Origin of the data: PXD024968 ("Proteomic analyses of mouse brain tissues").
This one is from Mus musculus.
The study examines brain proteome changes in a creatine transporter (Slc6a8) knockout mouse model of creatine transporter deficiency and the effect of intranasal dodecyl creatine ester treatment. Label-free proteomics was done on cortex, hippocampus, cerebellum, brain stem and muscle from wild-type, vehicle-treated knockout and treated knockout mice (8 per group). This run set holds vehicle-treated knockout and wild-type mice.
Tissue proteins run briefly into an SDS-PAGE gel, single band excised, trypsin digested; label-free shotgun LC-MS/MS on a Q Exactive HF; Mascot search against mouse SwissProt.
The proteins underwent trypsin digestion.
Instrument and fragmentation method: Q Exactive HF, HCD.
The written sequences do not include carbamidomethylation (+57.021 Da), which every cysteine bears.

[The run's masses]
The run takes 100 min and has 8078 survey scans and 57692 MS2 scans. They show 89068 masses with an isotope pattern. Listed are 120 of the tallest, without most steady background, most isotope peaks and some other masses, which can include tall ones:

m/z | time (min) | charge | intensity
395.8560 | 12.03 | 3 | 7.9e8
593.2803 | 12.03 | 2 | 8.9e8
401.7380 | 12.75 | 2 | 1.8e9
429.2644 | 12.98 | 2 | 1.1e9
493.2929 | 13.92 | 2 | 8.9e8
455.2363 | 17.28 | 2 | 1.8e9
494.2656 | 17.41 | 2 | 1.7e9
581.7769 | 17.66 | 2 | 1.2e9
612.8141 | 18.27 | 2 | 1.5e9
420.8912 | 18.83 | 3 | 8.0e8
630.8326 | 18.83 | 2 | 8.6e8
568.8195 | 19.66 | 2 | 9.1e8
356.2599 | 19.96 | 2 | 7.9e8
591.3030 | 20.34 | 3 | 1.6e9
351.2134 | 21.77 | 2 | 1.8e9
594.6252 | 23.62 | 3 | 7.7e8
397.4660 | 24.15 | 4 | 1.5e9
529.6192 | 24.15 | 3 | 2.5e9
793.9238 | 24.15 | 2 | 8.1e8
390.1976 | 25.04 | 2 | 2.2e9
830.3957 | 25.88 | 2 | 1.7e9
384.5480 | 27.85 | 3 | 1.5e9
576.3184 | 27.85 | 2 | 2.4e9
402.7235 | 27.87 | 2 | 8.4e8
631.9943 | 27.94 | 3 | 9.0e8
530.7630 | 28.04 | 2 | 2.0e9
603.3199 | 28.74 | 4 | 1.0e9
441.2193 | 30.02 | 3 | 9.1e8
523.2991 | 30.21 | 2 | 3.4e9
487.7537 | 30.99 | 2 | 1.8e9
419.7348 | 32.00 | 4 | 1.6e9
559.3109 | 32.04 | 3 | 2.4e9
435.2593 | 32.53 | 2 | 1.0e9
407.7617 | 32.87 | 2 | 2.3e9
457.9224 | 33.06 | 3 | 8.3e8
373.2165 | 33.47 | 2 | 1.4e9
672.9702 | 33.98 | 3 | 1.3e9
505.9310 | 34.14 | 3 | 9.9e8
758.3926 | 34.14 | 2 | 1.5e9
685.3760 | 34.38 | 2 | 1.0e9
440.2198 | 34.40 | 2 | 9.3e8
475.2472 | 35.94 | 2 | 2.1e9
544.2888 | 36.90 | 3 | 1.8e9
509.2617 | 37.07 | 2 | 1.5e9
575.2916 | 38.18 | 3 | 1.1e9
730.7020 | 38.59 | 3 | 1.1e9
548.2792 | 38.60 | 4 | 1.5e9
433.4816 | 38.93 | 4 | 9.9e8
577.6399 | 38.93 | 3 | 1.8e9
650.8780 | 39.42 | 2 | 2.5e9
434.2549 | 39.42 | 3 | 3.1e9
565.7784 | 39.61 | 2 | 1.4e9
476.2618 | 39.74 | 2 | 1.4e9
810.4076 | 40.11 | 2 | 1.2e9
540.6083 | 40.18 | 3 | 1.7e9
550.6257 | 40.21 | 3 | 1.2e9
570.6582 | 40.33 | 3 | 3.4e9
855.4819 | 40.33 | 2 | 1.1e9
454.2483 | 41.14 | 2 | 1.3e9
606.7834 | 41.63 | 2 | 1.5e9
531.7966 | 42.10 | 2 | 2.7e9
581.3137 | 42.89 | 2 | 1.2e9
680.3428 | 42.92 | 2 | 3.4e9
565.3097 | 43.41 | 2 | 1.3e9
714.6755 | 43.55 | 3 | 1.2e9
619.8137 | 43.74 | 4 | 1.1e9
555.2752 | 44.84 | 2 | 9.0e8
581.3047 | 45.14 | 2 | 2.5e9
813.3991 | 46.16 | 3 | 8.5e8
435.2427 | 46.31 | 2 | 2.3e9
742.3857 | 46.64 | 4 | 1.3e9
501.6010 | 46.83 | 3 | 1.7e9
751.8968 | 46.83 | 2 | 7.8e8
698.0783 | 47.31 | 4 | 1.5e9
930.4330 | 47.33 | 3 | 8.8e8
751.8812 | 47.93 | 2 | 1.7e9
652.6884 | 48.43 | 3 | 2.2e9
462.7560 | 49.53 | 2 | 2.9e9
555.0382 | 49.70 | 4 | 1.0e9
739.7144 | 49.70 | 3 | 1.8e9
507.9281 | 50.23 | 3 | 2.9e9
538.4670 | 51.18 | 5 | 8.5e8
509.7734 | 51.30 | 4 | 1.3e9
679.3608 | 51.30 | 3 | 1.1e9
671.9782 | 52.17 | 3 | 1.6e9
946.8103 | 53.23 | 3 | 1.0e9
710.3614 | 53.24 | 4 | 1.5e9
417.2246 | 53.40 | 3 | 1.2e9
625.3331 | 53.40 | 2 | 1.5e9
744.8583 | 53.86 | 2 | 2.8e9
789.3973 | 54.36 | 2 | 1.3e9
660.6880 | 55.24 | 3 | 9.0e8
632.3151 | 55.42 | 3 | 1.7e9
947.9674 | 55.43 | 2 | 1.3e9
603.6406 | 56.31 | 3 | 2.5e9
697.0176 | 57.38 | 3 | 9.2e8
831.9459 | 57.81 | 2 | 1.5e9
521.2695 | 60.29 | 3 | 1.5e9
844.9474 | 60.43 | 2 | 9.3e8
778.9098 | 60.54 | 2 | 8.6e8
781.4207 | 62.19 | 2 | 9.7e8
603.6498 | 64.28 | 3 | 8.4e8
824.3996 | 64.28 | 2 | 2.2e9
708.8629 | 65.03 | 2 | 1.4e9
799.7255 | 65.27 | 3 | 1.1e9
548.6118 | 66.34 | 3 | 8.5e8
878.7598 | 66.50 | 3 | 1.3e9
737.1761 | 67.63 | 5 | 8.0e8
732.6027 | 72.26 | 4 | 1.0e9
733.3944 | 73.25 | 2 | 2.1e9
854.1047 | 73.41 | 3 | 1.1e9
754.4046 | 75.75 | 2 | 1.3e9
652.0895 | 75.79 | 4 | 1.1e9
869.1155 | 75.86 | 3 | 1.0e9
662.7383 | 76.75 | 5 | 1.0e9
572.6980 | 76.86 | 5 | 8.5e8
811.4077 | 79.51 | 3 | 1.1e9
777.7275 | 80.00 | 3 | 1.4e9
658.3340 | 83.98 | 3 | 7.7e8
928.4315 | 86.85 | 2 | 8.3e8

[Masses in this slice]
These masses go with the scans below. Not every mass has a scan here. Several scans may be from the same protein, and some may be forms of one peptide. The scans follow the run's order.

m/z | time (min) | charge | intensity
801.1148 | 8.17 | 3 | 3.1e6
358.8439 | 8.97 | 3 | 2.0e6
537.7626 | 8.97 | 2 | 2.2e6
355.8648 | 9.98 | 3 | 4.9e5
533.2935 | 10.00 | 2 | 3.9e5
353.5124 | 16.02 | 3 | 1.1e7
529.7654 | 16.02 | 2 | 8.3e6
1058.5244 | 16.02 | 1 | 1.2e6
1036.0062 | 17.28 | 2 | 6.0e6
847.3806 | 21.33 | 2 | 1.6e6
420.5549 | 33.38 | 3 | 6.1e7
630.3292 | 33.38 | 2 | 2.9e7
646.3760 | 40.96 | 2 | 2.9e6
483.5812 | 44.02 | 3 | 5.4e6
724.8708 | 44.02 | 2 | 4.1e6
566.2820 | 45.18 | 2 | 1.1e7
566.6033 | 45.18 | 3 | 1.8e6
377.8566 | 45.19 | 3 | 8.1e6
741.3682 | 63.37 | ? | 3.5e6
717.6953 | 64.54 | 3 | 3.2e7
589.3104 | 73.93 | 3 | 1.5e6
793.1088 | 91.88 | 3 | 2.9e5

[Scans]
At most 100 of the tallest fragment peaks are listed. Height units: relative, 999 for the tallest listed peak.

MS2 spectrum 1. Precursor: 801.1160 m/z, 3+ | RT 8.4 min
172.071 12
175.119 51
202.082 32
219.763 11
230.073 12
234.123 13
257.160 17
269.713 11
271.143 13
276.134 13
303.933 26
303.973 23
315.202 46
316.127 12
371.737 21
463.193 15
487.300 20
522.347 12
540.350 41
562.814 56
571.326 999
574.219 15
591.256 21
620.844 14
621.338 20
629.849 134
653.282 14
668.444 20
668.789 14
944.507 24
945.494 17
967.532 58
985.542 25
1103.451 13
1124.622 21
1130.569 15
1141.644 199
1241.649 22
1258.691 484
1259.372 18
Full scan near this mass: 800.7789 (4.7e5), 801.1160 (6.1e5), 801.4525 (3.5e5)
Peak assignments: no assignments
Best match: unidentified

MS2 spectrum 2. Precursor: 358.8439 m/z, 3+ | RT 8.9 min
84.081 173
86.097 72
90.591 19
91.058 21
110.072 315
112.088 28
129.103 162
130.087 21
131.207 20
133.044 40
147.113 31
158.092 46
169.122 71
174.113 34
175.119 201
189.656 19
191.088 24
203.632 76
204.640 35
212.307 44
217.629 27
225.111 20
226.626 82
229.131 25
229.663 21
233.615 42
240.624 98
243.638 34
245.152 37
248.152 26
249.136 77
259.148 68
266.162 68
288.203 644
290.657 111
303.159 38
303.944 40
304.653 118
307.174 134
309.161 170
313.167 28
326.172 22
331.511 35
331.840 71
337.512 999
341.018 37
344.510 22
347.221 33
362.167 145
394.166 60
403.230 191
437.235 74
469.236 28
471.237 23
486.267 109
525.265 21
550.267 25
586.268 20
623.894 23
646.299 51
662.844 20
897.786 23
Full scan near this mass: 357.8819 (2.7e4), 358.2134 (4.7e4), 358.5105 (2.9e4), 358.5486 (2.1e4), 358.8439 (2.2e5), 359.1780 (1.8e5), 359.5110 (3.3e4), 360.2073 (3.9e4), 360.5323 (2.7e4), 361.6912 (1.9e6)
Peak assignments: [(175.12, "y1"), (288.20, "y2"), (403.23, "y3"), (550.27, "y4"), (469.24, "y7^2+"), (266.16, "b2"), (525.27, "b4"), (394.17, "b6^2+"), (158.09, "y1-17"), (486.27, "y4-64"), (646.30, "y5-64"), (437.24, "y7-64^2+"), (248.15, "b2-18"), (249.14, "b2-17"), (347.22, "b3-18"), (174.11, "b3-18^2+"), (337.51, "p-64^3+"), (84.08, "immonium K-17"), (86.10, "immonium L/I"), (110.07, "immonium H"), (112.09, "immonium R-17"), (133.04, "immonium C(cam)")]
Best match: HKVCM[+15.9949]DLR (99%)

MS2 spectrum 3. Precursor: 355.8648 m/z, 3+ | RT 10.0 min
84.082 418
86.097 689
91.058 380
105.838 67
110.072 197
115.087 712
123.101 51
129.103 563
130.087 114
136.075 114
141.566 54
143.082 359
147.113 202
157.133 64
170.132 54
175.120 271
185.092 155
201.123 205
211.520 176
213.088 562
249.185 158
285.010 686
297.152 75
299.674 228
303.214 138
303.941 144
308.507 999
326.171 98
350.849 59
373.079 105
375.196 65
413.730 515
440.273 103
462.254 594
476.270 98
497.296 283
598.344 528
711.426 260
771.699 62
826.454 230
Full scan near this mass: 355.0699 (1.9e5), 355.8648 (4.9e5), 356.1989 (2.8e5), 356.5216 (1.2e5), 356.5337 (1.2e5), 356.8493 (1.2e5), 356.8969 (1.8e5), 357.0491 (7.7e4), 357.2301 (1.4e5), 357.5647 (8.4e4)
Peak assignments: [(175.12, "y1"), (303.21, "y2"), (440.27, "y3"), (497.30, "y4"), (598.34, "y5"), (299.67, "y5^2+"), (711.43, "y6"), (826.45, "y7"), (413.73, "y7^2+"), (462.25, "y8^2+"), (308.51, "y8^3+"), (143.08, "b2"), (115.09, "a2"), (185.09, "int(PD-28)"), (213.09, "int(PD)"), (326.17, "int(PDI)"), (84.08, "immonium K-17"), (86.10, "immonium L/I"), (110.07, "immonium H")]
Best match: AAPDITGHKR (99%)

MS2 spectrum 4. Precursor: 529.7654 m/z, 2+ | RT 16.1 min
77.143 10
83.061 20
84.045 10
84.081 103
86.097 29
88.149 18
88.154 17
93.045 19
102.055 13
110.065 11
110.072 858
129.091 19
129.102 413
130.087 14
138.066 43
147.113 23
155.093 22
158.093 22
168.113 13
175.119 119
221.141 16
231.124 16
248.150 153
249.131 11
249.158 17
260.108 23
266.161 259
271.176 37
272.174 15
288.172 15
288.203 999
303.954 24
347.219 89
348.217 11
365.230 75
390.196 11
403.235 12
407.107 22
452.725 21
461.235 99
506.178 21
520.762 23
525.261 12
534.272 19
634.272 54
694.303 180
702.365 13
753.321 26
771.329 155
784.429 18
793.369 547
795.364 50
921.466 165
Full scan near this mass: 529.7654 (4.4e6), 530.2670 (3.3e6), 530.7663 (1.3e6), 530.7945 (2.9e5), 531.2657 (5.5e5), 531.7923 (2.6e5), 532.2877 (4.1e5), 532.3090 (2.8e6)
Compared with scan 2, this peptide measures about 15.99 Da lighter. The peaks in common include scan 2's b2, b4, y1, y2 and y3. Moved by the same mass, divided by the ion's charge: that scan's y4 to 534.27, y7^2+ to 461.24.
Peak assignments: [(175.12, "y1"), (288.20, "y2"), (403.24, "y3"), (534.27, "y4"), (694.30, "y5"), (793.37, "y6"), (921.47, "y7"), (461.24, "y7^2+"), (266.16, "b2"), (365.23, "b3"), (525.26, "b4"), (771.33, "b6"), (158.09, "y1-17"), (271.18, "y2-17"), (452.73, "y7-17^2+"), (248.15, "b2-18"), (249.13, "b2-17"), (347.22, "b3-18"), (753.32, "b6-18"), (520.76, "p-18^2+"), (260.11, "int(VC)"), (407.11, "int(CMD)"), (506.18, "int(VCMD)"), (84.08, "immonium K-17"), (86.10, "immonium L/I"), (110.07, "immonium H")]
Best match: HKVCMDLR (99%)

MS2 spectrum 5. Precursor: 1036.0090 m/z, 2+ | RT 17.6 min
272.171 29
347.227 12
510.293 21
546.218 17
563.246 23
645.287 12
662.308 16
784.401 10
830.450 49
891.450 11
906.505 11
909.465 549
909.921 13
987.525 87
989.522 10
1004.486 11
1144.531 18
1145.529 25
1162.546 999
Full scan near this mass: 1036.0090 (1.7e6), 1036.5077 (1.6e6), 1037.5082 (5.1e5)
Peak assignments: no assignments
Best match: no reliable match

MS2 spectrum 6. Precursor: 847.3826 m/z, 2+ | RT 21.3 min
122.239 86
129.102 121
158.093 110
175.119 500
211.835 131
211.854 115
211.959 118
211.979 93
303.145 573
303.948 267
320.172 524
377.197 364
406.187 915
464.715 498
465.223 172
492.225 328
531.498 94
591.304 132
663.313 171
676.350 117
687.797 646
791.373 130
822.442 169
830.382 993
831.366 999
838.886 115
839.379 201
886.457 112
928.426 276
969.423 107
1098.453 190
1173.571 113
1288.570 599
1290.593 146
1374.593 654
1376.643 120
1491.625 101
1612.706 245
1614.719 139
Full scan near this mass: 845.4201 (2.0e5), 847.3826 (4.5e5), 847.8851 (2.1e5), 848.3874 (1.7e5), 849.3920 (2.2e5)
Peak assignments: [(175.12, "y1"), (406.19, "y3"), (1374.59, "y13"), (687.80, "y13^2+"), (320.17, "b2"), (1288.57, "b12"), (158.09, "y1-17"), (303.15, "b2-17")]
Best match: YRPPQGCSGVADCAR (60%)

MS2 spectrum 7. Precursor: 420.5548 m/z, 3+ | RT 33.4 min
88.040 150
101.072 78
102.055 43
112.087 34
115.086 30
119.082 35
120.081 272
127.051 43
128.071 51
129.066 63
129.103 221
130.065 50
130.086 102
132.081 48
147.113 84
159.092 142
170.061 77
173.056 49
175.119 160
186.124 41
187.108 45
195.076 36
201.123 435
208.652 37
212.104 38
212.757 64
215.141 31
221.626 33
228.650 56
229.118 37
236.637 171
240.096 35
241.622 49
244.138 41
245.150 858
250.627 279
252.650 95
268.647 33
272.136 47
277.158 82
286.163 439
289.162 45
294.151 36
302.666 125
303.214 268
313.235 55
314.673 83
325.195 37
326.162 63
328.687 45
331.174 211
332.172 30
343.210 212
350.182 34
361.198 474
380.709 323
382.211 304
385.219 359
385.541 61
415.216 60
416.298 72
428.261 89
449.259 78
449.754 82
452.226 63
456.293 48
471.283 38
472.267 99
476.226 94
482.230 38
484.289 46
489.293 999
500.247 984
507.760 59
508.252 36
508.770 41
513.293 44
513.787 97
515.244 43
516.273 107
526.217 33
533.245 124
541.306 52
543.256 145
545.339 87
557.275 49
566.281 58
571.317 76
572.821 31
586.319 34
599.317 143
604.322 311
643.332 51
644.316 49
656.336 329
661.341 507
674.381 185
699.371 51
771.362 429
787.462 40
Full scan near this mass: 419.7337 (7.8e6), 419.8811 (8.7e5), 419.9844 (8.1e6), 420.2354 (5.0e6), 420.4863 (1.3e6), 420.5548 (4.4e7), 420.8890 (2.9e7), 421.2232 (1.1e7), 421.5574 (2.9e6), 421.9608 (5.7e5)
Peak assignments: [(147.11, "y1"), (303.21, "y2"), (489.29, "y3"), (245.15, "y3^2+"), (604.32, "y4"), (302.67, "y4^2+"), (661.34, "y5"), (331.17, "y5^2+"), (380.71, "y6^2+"), (516.27, "y8^2+"), (382.21, "y9^3+"), (229.12, "b2"), (385.22, "b3"), (500.25, "b4"), (250.63, "b4^2+"), (599.32, "b5"), (656.34, "b6"), (771.36, "b7"), (557.28, "b9^2+"), (129.10, "y1-18"), (130.09, "y1-17"), (471.28, "y3-18"), (472.27, "y3-17"), (236.64, "y3-17^2+"), (294.15, "y4-17^2+"), (643.33, "y5-18"), (644.32, "y5-17"), (507.76, "y8-17^2+"), (241.62, "b4-18^2+"), (88.04, "a1"), (201.12, "a2"), (571.32, "a5"), (173.06, "int(GD)"), (272.14, "int(RD)"), (484.29, "int(LRDV)"), (112.09, "immonium R-17"), (159.09, "immonium W")]
Best match: DLRDVGDWRK (99%)

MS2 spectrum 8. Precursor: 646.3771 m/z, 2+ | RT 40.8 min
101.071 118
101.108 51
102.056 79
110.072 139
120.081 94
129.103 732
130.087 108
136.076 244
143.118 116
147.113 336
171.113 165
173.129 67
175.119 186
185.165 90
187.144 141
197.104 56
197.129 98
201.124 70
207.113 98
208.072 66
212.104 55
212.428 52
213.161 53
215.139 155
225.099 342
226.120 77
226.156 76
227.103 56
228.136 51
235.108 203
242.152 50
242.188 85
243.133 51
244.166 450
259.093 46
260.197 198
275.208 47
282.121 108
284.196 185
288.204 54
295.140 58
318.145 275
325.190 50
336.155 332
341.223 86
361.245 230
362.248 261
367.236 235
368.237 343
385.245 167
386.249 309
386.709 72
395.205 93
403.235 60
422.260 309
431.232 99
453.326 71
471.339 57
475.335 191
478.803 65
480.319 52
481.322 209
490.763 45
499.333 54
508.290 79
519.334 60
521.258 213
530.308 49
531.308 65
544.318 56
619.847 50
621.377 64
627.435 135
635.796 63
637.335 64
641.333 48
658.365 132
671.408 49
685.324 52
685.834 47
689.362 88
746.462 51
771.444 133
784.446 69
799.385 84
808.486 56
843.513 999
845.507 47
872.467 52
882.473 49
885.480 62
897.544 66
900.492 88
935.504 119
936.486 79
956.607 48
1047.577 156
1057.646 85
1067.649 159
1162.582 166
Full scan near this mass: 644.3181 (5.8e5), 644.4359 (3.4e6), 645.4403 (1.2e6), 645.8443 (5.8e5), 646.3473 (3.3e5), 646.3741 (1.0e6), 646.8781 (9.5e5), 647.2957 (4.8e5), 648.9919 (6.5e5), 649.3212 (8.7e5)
Peak assignments: [(147.11, "y1"), (244.17, "y2"), (784.45, "y7"), (897.54, "y8"), (1067.65, "y10"), (225.10, "b2"), (282.12, "b3"), (395.21, "b4"), (508.29, "b5"), (621.38, "b6"), (935.50, "b9"), (129.10, "y1-18"), (130.09, "y1-17"), (226.16, "y2-18"), (431.23, "b8-17^2+"), (197.10, "a2"), (101.07, "immonium Q"), (101.11, "immonium K"), (102.06, "immonium E"), (110.07, "immonium H")]
Best match: SHGLLIEQGIPK (90%)

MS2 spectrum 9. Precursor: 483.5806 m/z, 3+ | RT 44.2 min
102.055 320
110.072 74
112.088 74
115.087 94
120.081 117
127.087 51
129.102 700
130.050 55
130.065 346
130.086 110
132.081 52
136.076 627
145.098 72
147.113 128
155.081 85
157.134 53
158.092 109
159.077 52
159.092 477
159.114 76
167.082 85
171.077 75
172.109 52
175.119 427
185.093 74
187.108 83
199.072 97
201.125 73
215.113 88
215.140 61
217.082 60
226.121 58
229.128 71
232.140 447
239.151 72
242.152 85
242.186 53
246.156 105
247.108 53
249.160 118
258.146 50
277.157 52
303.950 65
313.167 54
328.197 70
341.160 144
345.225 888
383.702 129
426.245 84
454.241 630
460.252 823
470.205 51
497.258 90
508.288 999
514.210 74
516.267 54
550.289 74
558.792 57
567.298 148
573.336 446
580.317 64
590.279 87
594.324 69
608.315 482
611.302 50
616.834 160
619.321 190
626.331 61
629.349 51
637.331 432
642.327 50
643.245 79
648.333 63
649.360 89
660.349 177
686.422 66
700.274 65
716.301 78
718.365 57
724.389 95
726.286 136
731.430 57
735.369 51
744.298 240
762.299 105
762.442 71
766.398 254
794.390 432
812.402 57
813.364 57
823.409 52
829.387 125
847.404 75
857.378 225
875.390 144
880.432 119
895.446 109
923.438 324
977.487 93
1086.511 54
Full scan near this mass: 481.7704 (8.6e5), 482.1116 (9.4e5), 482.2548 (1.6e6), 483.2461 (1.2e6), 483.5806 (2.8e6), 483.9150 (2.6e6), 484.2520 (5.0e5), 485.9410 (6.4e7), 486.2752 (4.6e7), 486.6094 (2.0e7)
Peak assignments: [(175.12, "y1"), (232.14, "y2"), (345.23, "y3"), (508.29, "y4"), (637.33, "y5"), (823.41, "y6"), (880.43, "y7"), (977.49, "y8"), (567.30, "y9^2+"), (616.83, "y10^2+"), (660.35, "y11^2+"), (217.08, "b2"), (626.33, "b6"), (812.40, "b7"), (158.09, "y1-17"), (215.11, "y2-17"), (328.20, "y3-17"), (619.32, "y5-18"), (199.07, "b2-18"), (454.24, "b4-18"), (608.32, "b6-18"), (794.39, "b7-18"), (923.44, "b8-18"), (1086.51, "b9-18"), (102.06, "a1"), (127.09, "int(PG-28)"), (155.08, "int(PG)"), (159.11, "int(SV-28)"), (187.11, "int(SV)"), (249.16, "int(YL-28)"), (277.16, "int(YL)"), (341.16, "int(PGW)"), (470.21, "int(PGWE)"), (112.09, "immonium R-17"), (136.08, "immonium Y"), (159.09, "immonium W")]
Best match: ESVRPGWEYLGR (99%)

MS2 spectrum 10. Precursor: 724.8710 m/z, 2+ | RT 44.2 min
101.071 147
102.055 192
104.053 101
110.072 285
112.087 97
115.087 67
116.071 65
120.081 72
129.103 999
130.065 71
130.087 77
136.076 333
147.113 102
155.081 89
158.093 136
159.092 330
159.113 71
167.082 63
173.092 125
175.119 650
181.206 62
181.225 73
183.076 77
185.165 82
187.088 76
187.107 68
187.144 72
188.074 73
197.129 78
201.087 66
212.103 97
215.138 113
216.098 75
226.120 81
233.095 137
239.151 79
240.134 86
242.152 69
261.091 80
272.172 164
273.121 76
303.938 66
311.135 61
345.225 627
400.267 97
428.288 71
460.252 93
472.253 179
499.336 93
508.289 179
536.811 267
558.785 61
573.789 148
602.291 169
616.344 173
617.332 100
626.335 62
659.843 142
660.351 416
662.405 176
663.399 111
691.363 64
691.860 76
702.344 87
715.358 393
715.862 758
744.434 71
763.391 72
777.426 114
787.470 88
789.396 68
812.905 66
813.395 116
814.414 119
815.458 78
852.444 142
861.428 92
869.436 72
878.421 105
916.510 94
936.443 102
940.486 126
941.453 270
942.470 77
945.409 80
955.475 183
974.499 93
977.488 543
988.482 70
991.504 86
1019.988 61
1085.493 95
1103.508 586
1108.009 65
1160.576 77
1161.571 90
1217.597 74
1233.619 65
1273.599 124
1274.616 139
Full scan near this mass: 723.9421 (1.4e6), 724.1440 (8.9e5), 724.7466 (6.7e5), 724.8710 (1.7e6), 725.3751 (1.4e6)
Same neutral mass as scan 9, in a different charge state and at about the same time. Shared peaks include that scan's y1, y3, y4, y8 and y11^2+.
Peak assignments: [(175.12, "y1"), (345.23, "y3"), (508.29, "y4"), (977.49, "y8"), (660.35, "y11^2+"), (472.25, "b4"), (941.45, "b8"), (1217.60, "b10"), (1274.62, "b11"), (158.09, "y1-17"), (558.79, "y9-17^2+"), (102.06, "a1"), (715.86, "p-18^2+"), (112.09, "immonium R-17"), (136.08, "immonium Y"), (159.09, "immonium W")]
Best match: ESVRPGWEYLGR (99%)

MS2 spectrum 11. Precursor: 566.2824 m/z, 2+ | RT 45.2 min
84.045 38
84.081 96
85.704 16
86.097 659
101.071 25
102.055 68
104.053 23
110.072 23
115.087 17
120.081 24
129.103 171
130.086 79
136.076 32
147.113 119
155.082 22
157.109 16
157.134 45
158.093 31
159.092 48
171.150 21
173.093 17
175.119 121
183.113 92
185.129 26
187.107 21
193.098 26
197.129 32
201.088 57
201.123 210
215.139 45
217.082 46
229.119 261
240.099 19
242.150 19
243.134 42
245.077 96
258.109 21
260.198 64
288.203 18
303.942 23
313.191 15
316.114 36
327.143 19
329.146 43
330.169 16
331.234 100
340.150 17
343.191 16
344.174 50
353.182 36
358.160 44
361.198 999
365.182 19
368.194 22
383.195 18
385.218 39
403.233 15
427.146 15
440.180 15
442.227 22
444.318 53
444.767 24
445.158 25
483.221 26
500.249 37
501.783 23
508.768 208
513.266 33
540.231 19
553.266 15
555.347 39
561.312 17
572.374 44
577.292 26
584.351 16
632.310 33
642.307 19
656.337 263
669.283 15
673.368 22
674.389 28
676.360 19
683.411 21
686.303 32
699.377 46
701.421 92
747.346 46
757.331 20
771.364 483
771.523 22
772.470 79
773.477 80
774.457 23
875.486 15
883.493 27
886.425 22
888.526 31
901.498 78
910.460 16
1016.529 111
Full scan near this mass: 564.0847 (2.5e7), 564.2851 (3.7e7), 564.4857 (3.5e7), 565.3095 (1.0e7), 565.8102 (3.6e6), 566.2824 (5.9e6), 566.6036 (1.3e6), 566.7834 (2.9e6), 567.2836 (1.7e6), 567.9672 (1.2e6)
Compared with scan 7, this peptide measures about 128.09 Da lighter. Shared peaks include that scan's b2, b3, b4, b6 and b7. Moved by the same mass: that scan's y2 to 175.12 (y1 here), y3 to 361.20 (y2 here).
Peak assignments: [(175.12, "y1"), (361.20, "y2"), (632.31, "y5"), (747.35, "y6"), (1016.53, "y8"), (508.77, "y8^2+"), (229.12, "b2"), (385.22, "b3"), (500.25, "b4"), (656.34, "b6"), (771.36, "b7"), (157.11, "y1-18"), (158.09, "y1-17"), (343.19, "y2-18"), (344.17, "y2-17"), (886.43, "y7-17"), (368.19, "b3-17"), (483.22, "b4-17"), (201.12, "a2"), (86.10, "immonium L/I"), (159.09, "immonium W")]
Best match: DLRDVGDWR (99%)
Probable co-eluting peptide: LDEAEQLALK (2+, m/z 565.31): y1 147.11, y2 260.20, y3 331.23, b3 358.16, y4 444.32, y5 572.37, b6 686.30, y6 701.42, y8 901.50

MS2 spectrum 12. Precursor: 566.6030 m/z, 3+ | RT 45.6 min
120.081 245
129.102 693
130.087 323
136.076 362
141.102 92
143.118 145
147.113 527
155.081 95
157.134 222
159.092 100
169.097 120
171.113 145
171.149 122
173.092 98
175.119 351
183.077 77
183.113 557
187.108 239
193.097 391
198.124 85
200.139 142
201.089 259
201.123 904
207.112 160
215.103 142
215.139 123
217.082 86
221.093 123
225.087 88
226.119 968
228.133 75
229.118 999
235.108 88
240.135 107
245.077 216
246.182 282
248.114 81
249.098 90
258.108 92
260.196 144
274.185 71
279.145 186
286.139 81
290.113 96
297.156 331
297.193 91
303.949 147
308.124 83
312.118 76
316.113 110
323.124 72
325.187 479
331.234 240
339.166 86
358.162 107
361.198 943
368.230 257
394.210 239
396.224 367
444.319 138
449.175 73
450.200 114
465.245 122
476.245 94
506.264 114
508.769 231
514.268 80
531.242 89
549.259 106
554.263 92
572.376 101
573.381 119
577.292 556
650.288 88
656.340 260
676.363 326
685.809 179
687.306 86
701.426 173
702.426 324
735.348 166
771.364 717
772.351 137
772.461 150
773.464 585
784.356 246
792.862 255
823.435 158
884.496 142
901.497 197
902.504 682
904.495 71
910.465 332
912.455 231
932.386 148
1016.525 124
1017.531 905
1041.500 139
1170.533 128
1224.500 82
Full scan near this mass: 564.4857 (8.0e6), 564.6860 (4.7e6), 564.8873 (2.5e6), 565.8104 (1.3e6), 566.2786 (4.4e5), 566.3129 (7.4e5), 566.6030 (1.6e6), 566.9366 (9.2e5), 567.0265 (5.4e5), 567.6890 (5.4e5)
Peak assignments: [(147.11, "y1"), (246.18, "y2"), (506.26, "y4"), (784.36, "y6"), (912.46, "y7"), (1041.50, "y8"), (1170.53, "y9"), (650.29, "y10^2+"), (685.81, "y11^2+"), (735.35, "y12^2+"), (792.86, "y13^2+"), (229.12, "b2"), (129.10, "y1-18"), (130.09, "y1-17"), (201.12, "a2"), (286.14, "int(DVA)"), (136.08, "immonium Y")]
Best match: IDVAEEEKYDMEVK (99%)
Probable co-eluting peptide: LDEAEQLALK (2+, m/z 565.31): y2 260.20, y3 331.23, b3 358.16, y4 444.32, y5 572.38, y7 772.46, y8 901.50, y9 1016.53

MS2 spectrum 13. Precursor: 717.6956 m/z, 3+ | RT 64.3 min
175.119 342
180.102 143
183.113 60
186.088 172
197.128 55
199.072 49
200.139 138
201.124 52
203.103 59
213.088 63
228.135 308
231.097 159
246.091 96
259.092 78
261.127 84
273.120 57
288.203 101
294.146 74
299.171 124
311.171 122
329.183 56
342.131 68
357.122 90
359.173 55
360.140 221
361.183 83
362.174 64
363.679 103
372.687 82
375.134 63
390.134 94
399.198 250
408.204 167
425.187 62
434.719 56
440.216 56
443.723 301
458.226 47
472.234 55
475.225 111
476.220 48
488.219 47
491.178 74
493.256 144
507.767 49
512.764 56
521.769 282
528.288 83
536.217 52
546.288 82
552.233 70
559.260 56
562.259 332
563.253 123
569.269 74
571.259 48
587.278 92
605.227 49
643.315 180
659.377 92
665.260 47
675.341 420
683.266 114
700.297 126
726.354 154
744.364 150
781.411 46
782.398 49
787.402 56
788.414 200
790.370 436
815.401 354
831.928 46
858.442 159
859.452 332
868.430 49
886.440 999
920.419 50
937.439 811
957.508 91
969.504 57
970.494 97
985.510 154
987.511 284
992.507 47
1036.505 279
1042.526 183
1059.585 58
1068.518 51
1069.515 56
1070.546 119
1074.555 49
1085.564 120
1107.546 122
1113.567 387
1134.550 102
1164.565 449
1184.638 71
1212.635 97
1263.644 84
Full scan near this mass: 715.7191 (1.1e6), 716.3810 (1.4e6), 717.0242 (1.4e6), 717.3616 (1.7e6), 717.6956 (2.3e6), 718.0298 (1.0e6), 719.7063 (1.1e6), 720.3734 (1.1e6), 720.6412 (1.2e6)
Peak assignments: no assignments
Best match: unassigned
Part of the spectrum fits: RGTGGVDTAAVGAVFDISNADR (3+, m/z 717.03): y1 175.12, y3 361.18, y4 475.23, b6 528.29, y5 562.26, b7 643.32, y6 675.34, b8 744.36, y7 790.37, b9 815.40, b10 886.44, y8 937.44, b11 985.51, y9 1036.51, b12 1042.53, y10 1107.55, b13 1113.57, y11 1164.57, b14 1212.64

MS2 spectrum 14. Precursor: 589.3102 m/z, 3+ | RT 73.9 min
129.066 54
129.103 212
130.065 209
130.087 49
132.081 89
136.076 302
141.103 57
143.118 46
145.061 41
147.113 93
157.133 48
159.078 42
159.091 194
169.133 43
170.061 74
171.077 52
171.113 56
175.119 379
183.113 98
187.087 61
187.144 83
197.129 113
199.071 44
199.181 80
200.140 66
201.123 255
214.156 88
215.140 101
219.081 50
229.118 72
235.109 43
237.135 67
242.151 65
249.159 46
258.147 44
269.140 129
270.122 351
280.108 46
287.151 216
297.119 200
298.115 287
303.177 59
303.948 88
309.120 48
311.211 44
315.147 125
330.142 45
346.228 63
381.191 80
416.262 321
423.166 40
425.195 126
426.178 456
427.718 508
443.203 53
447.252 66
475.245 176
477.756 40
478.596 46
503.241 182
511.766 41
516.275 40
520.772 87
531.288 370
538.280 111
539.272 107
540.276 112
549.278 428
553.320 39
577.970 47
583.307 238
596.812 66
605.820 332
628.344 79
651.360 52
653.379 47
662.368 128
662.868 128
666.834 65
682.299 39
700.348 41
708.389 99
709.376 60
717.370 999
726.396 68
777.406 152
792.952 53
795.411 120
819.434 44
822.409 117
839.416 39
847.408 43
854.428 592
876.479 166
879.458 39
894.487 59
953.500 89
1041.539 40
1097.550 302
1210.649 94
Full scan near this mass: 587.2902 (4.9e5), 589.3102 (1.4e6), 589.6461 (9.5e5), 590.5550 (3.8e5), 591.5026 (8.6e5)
Peak assignments: [(175.12, "y1"), (303.18, "y2"), (416.26, "y3"), (531.29, "y4"), (717.37, "y5"), (854.43, "y6"), (427.72, "y6^2+"), (953.50, "y7"), (520.77, "y8^2+"), (1097.55, "y9"), (549.28, "y9^2+"), (1210.65, "y10"), (605.82, "y10^2+"), (662.37, "y11^2+"), (819.43, "y13^2+"), (315.15, "b2"), (443.20, "b3"), (726.40, "b6"), (700.35, "y5-17"), (511.77, "y8-18^2+"), (540.28, "y9-18^2+"), (596.81, "y10-18^2+"), (298.12, "b2-17"), (425.20, "b3-18"), (426.18, "b3-17"), (538.28, "b4-18"), (651.36, "b5-18"), (708.39, "b6-18"), (709.38, "b6-17"), (795.41, "b7-18"), (894.49, "b8-18"), (516.28, "b9-18^2+"), (666.83, "b11-18^2+"), (287.15, "a2"), (583.31, "p-18^3+"), (143.12, "int(LG-28)"), (145.06, "int(GS)"), (171.11, "int(LG)"), (201.12, "int(DL-28)"), (214.16, "int(QL-28)"), (229.12, "int(DL)"), (237.14, "int(VH)"), (242.15, "int(QL)"), (258.15, "int(LGS)"), (381.19, "int(GSVH)"), (159.09, "immonium W"), (662.87, "y11^2+ M+1")]
Best match: QWQLLGSVHWDLQR (99%)

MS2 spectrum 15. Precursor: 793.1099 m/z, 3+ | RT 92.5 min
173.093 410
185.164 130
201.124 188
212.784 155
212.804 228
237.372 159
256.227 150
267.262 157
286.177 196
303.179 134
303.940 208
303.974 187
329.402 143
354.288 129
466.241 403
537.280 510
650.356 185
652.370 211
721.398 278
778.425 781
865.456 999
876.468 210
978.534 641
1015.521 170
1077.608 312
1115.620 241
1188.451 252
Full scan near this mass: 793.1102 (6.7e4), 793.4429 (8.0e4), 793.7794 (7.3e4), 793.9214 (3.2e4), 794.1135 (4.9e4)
Peak assignments: [(303.18, "y3"), (466.24, "y4"), (537.28, "y5"), (650.36, "y6"), (721.40, "y7"), (778.43, "y8"), (865.46, "y9"), (978.53, "y10"), (1077.61, "y11"), (173.09, "b2"), (286.18, "b3"), (201.12, "int(SL)")]
Best match: TALPAAELGLYSLVLSGALAYAGR (90%)

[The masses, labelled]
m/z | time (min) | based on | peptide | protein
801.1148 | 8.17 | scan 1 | unknown | -
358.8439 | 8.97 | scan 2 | HKVCM[+15.9949]DLR | Tnni2
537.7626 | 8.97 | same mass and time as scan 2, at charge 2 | HKVCM[+15.9949]DLR | Tnni2
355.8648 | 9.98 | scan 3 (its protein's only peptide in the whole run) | AAPDITGHKR | Nptn (rests on one peptide)
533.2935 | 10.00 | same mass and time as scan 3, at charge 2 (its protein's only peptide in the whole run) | AAPDITGHKR | Nptn (rests on one peptide)
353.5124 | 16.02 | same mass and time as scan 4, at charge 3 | HKVCMDLR | Tnni2
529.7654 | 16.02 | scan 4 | HKVCMDLR | Tnni2
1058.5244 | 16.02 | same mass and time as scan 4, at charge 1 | HKVCMDLR | Tnni2
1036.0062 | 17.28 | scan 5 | unknown | -
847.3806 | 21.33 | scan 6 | YRPPQGCSGVADCAR (uncertain) | Pbxip1, if the peptide is right
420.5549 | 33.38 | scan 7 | DLRDVGDWRK | Tnni2
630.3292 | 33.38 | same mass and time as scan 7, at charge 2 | DLRDVGDWRK | Tnni2
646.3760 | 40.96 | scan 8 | SHGLLIEQGIPK | Nt5c3a (or a close relative)
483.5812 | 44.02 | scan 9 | ESVRPGWEYLGR | Hhatl
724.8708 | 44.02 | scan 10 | ESVRPGWEYLGR | Hhatl
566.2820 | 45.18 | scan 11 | DLRDVGDWR | Tnni2
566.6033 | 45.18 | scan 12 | IDVAEEEKYDMEVK | Tnni2
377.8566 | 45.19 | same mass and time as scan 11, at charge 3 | DLRDVGDWR | Tnni2
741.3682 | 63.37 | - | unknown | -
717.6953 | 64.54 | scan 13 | unknown | -
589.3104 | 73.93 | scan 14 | QWQLLGSVHWDLQR | Pbxip1
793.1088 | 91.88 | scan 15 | TALPAAELGLYSLVLSGALAYAGR | Hhatl

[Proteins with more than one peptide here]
- Scans 2, 4, 7, 11 and 12: 4 peptides of Troponin I, fast skeletal muscle (Tnni2, P13412). These scans cover residues 72-85, 131-138 and 154-163 of its 182 residues.
- Scans 9, 10 and 15: 2 peptides of Protein-cysteine N-palmitoyltransferase HHAT-like protein (Hhatl, Q9D1G3). These scans cover residues 5-28 and 45-56 of its 503 residues.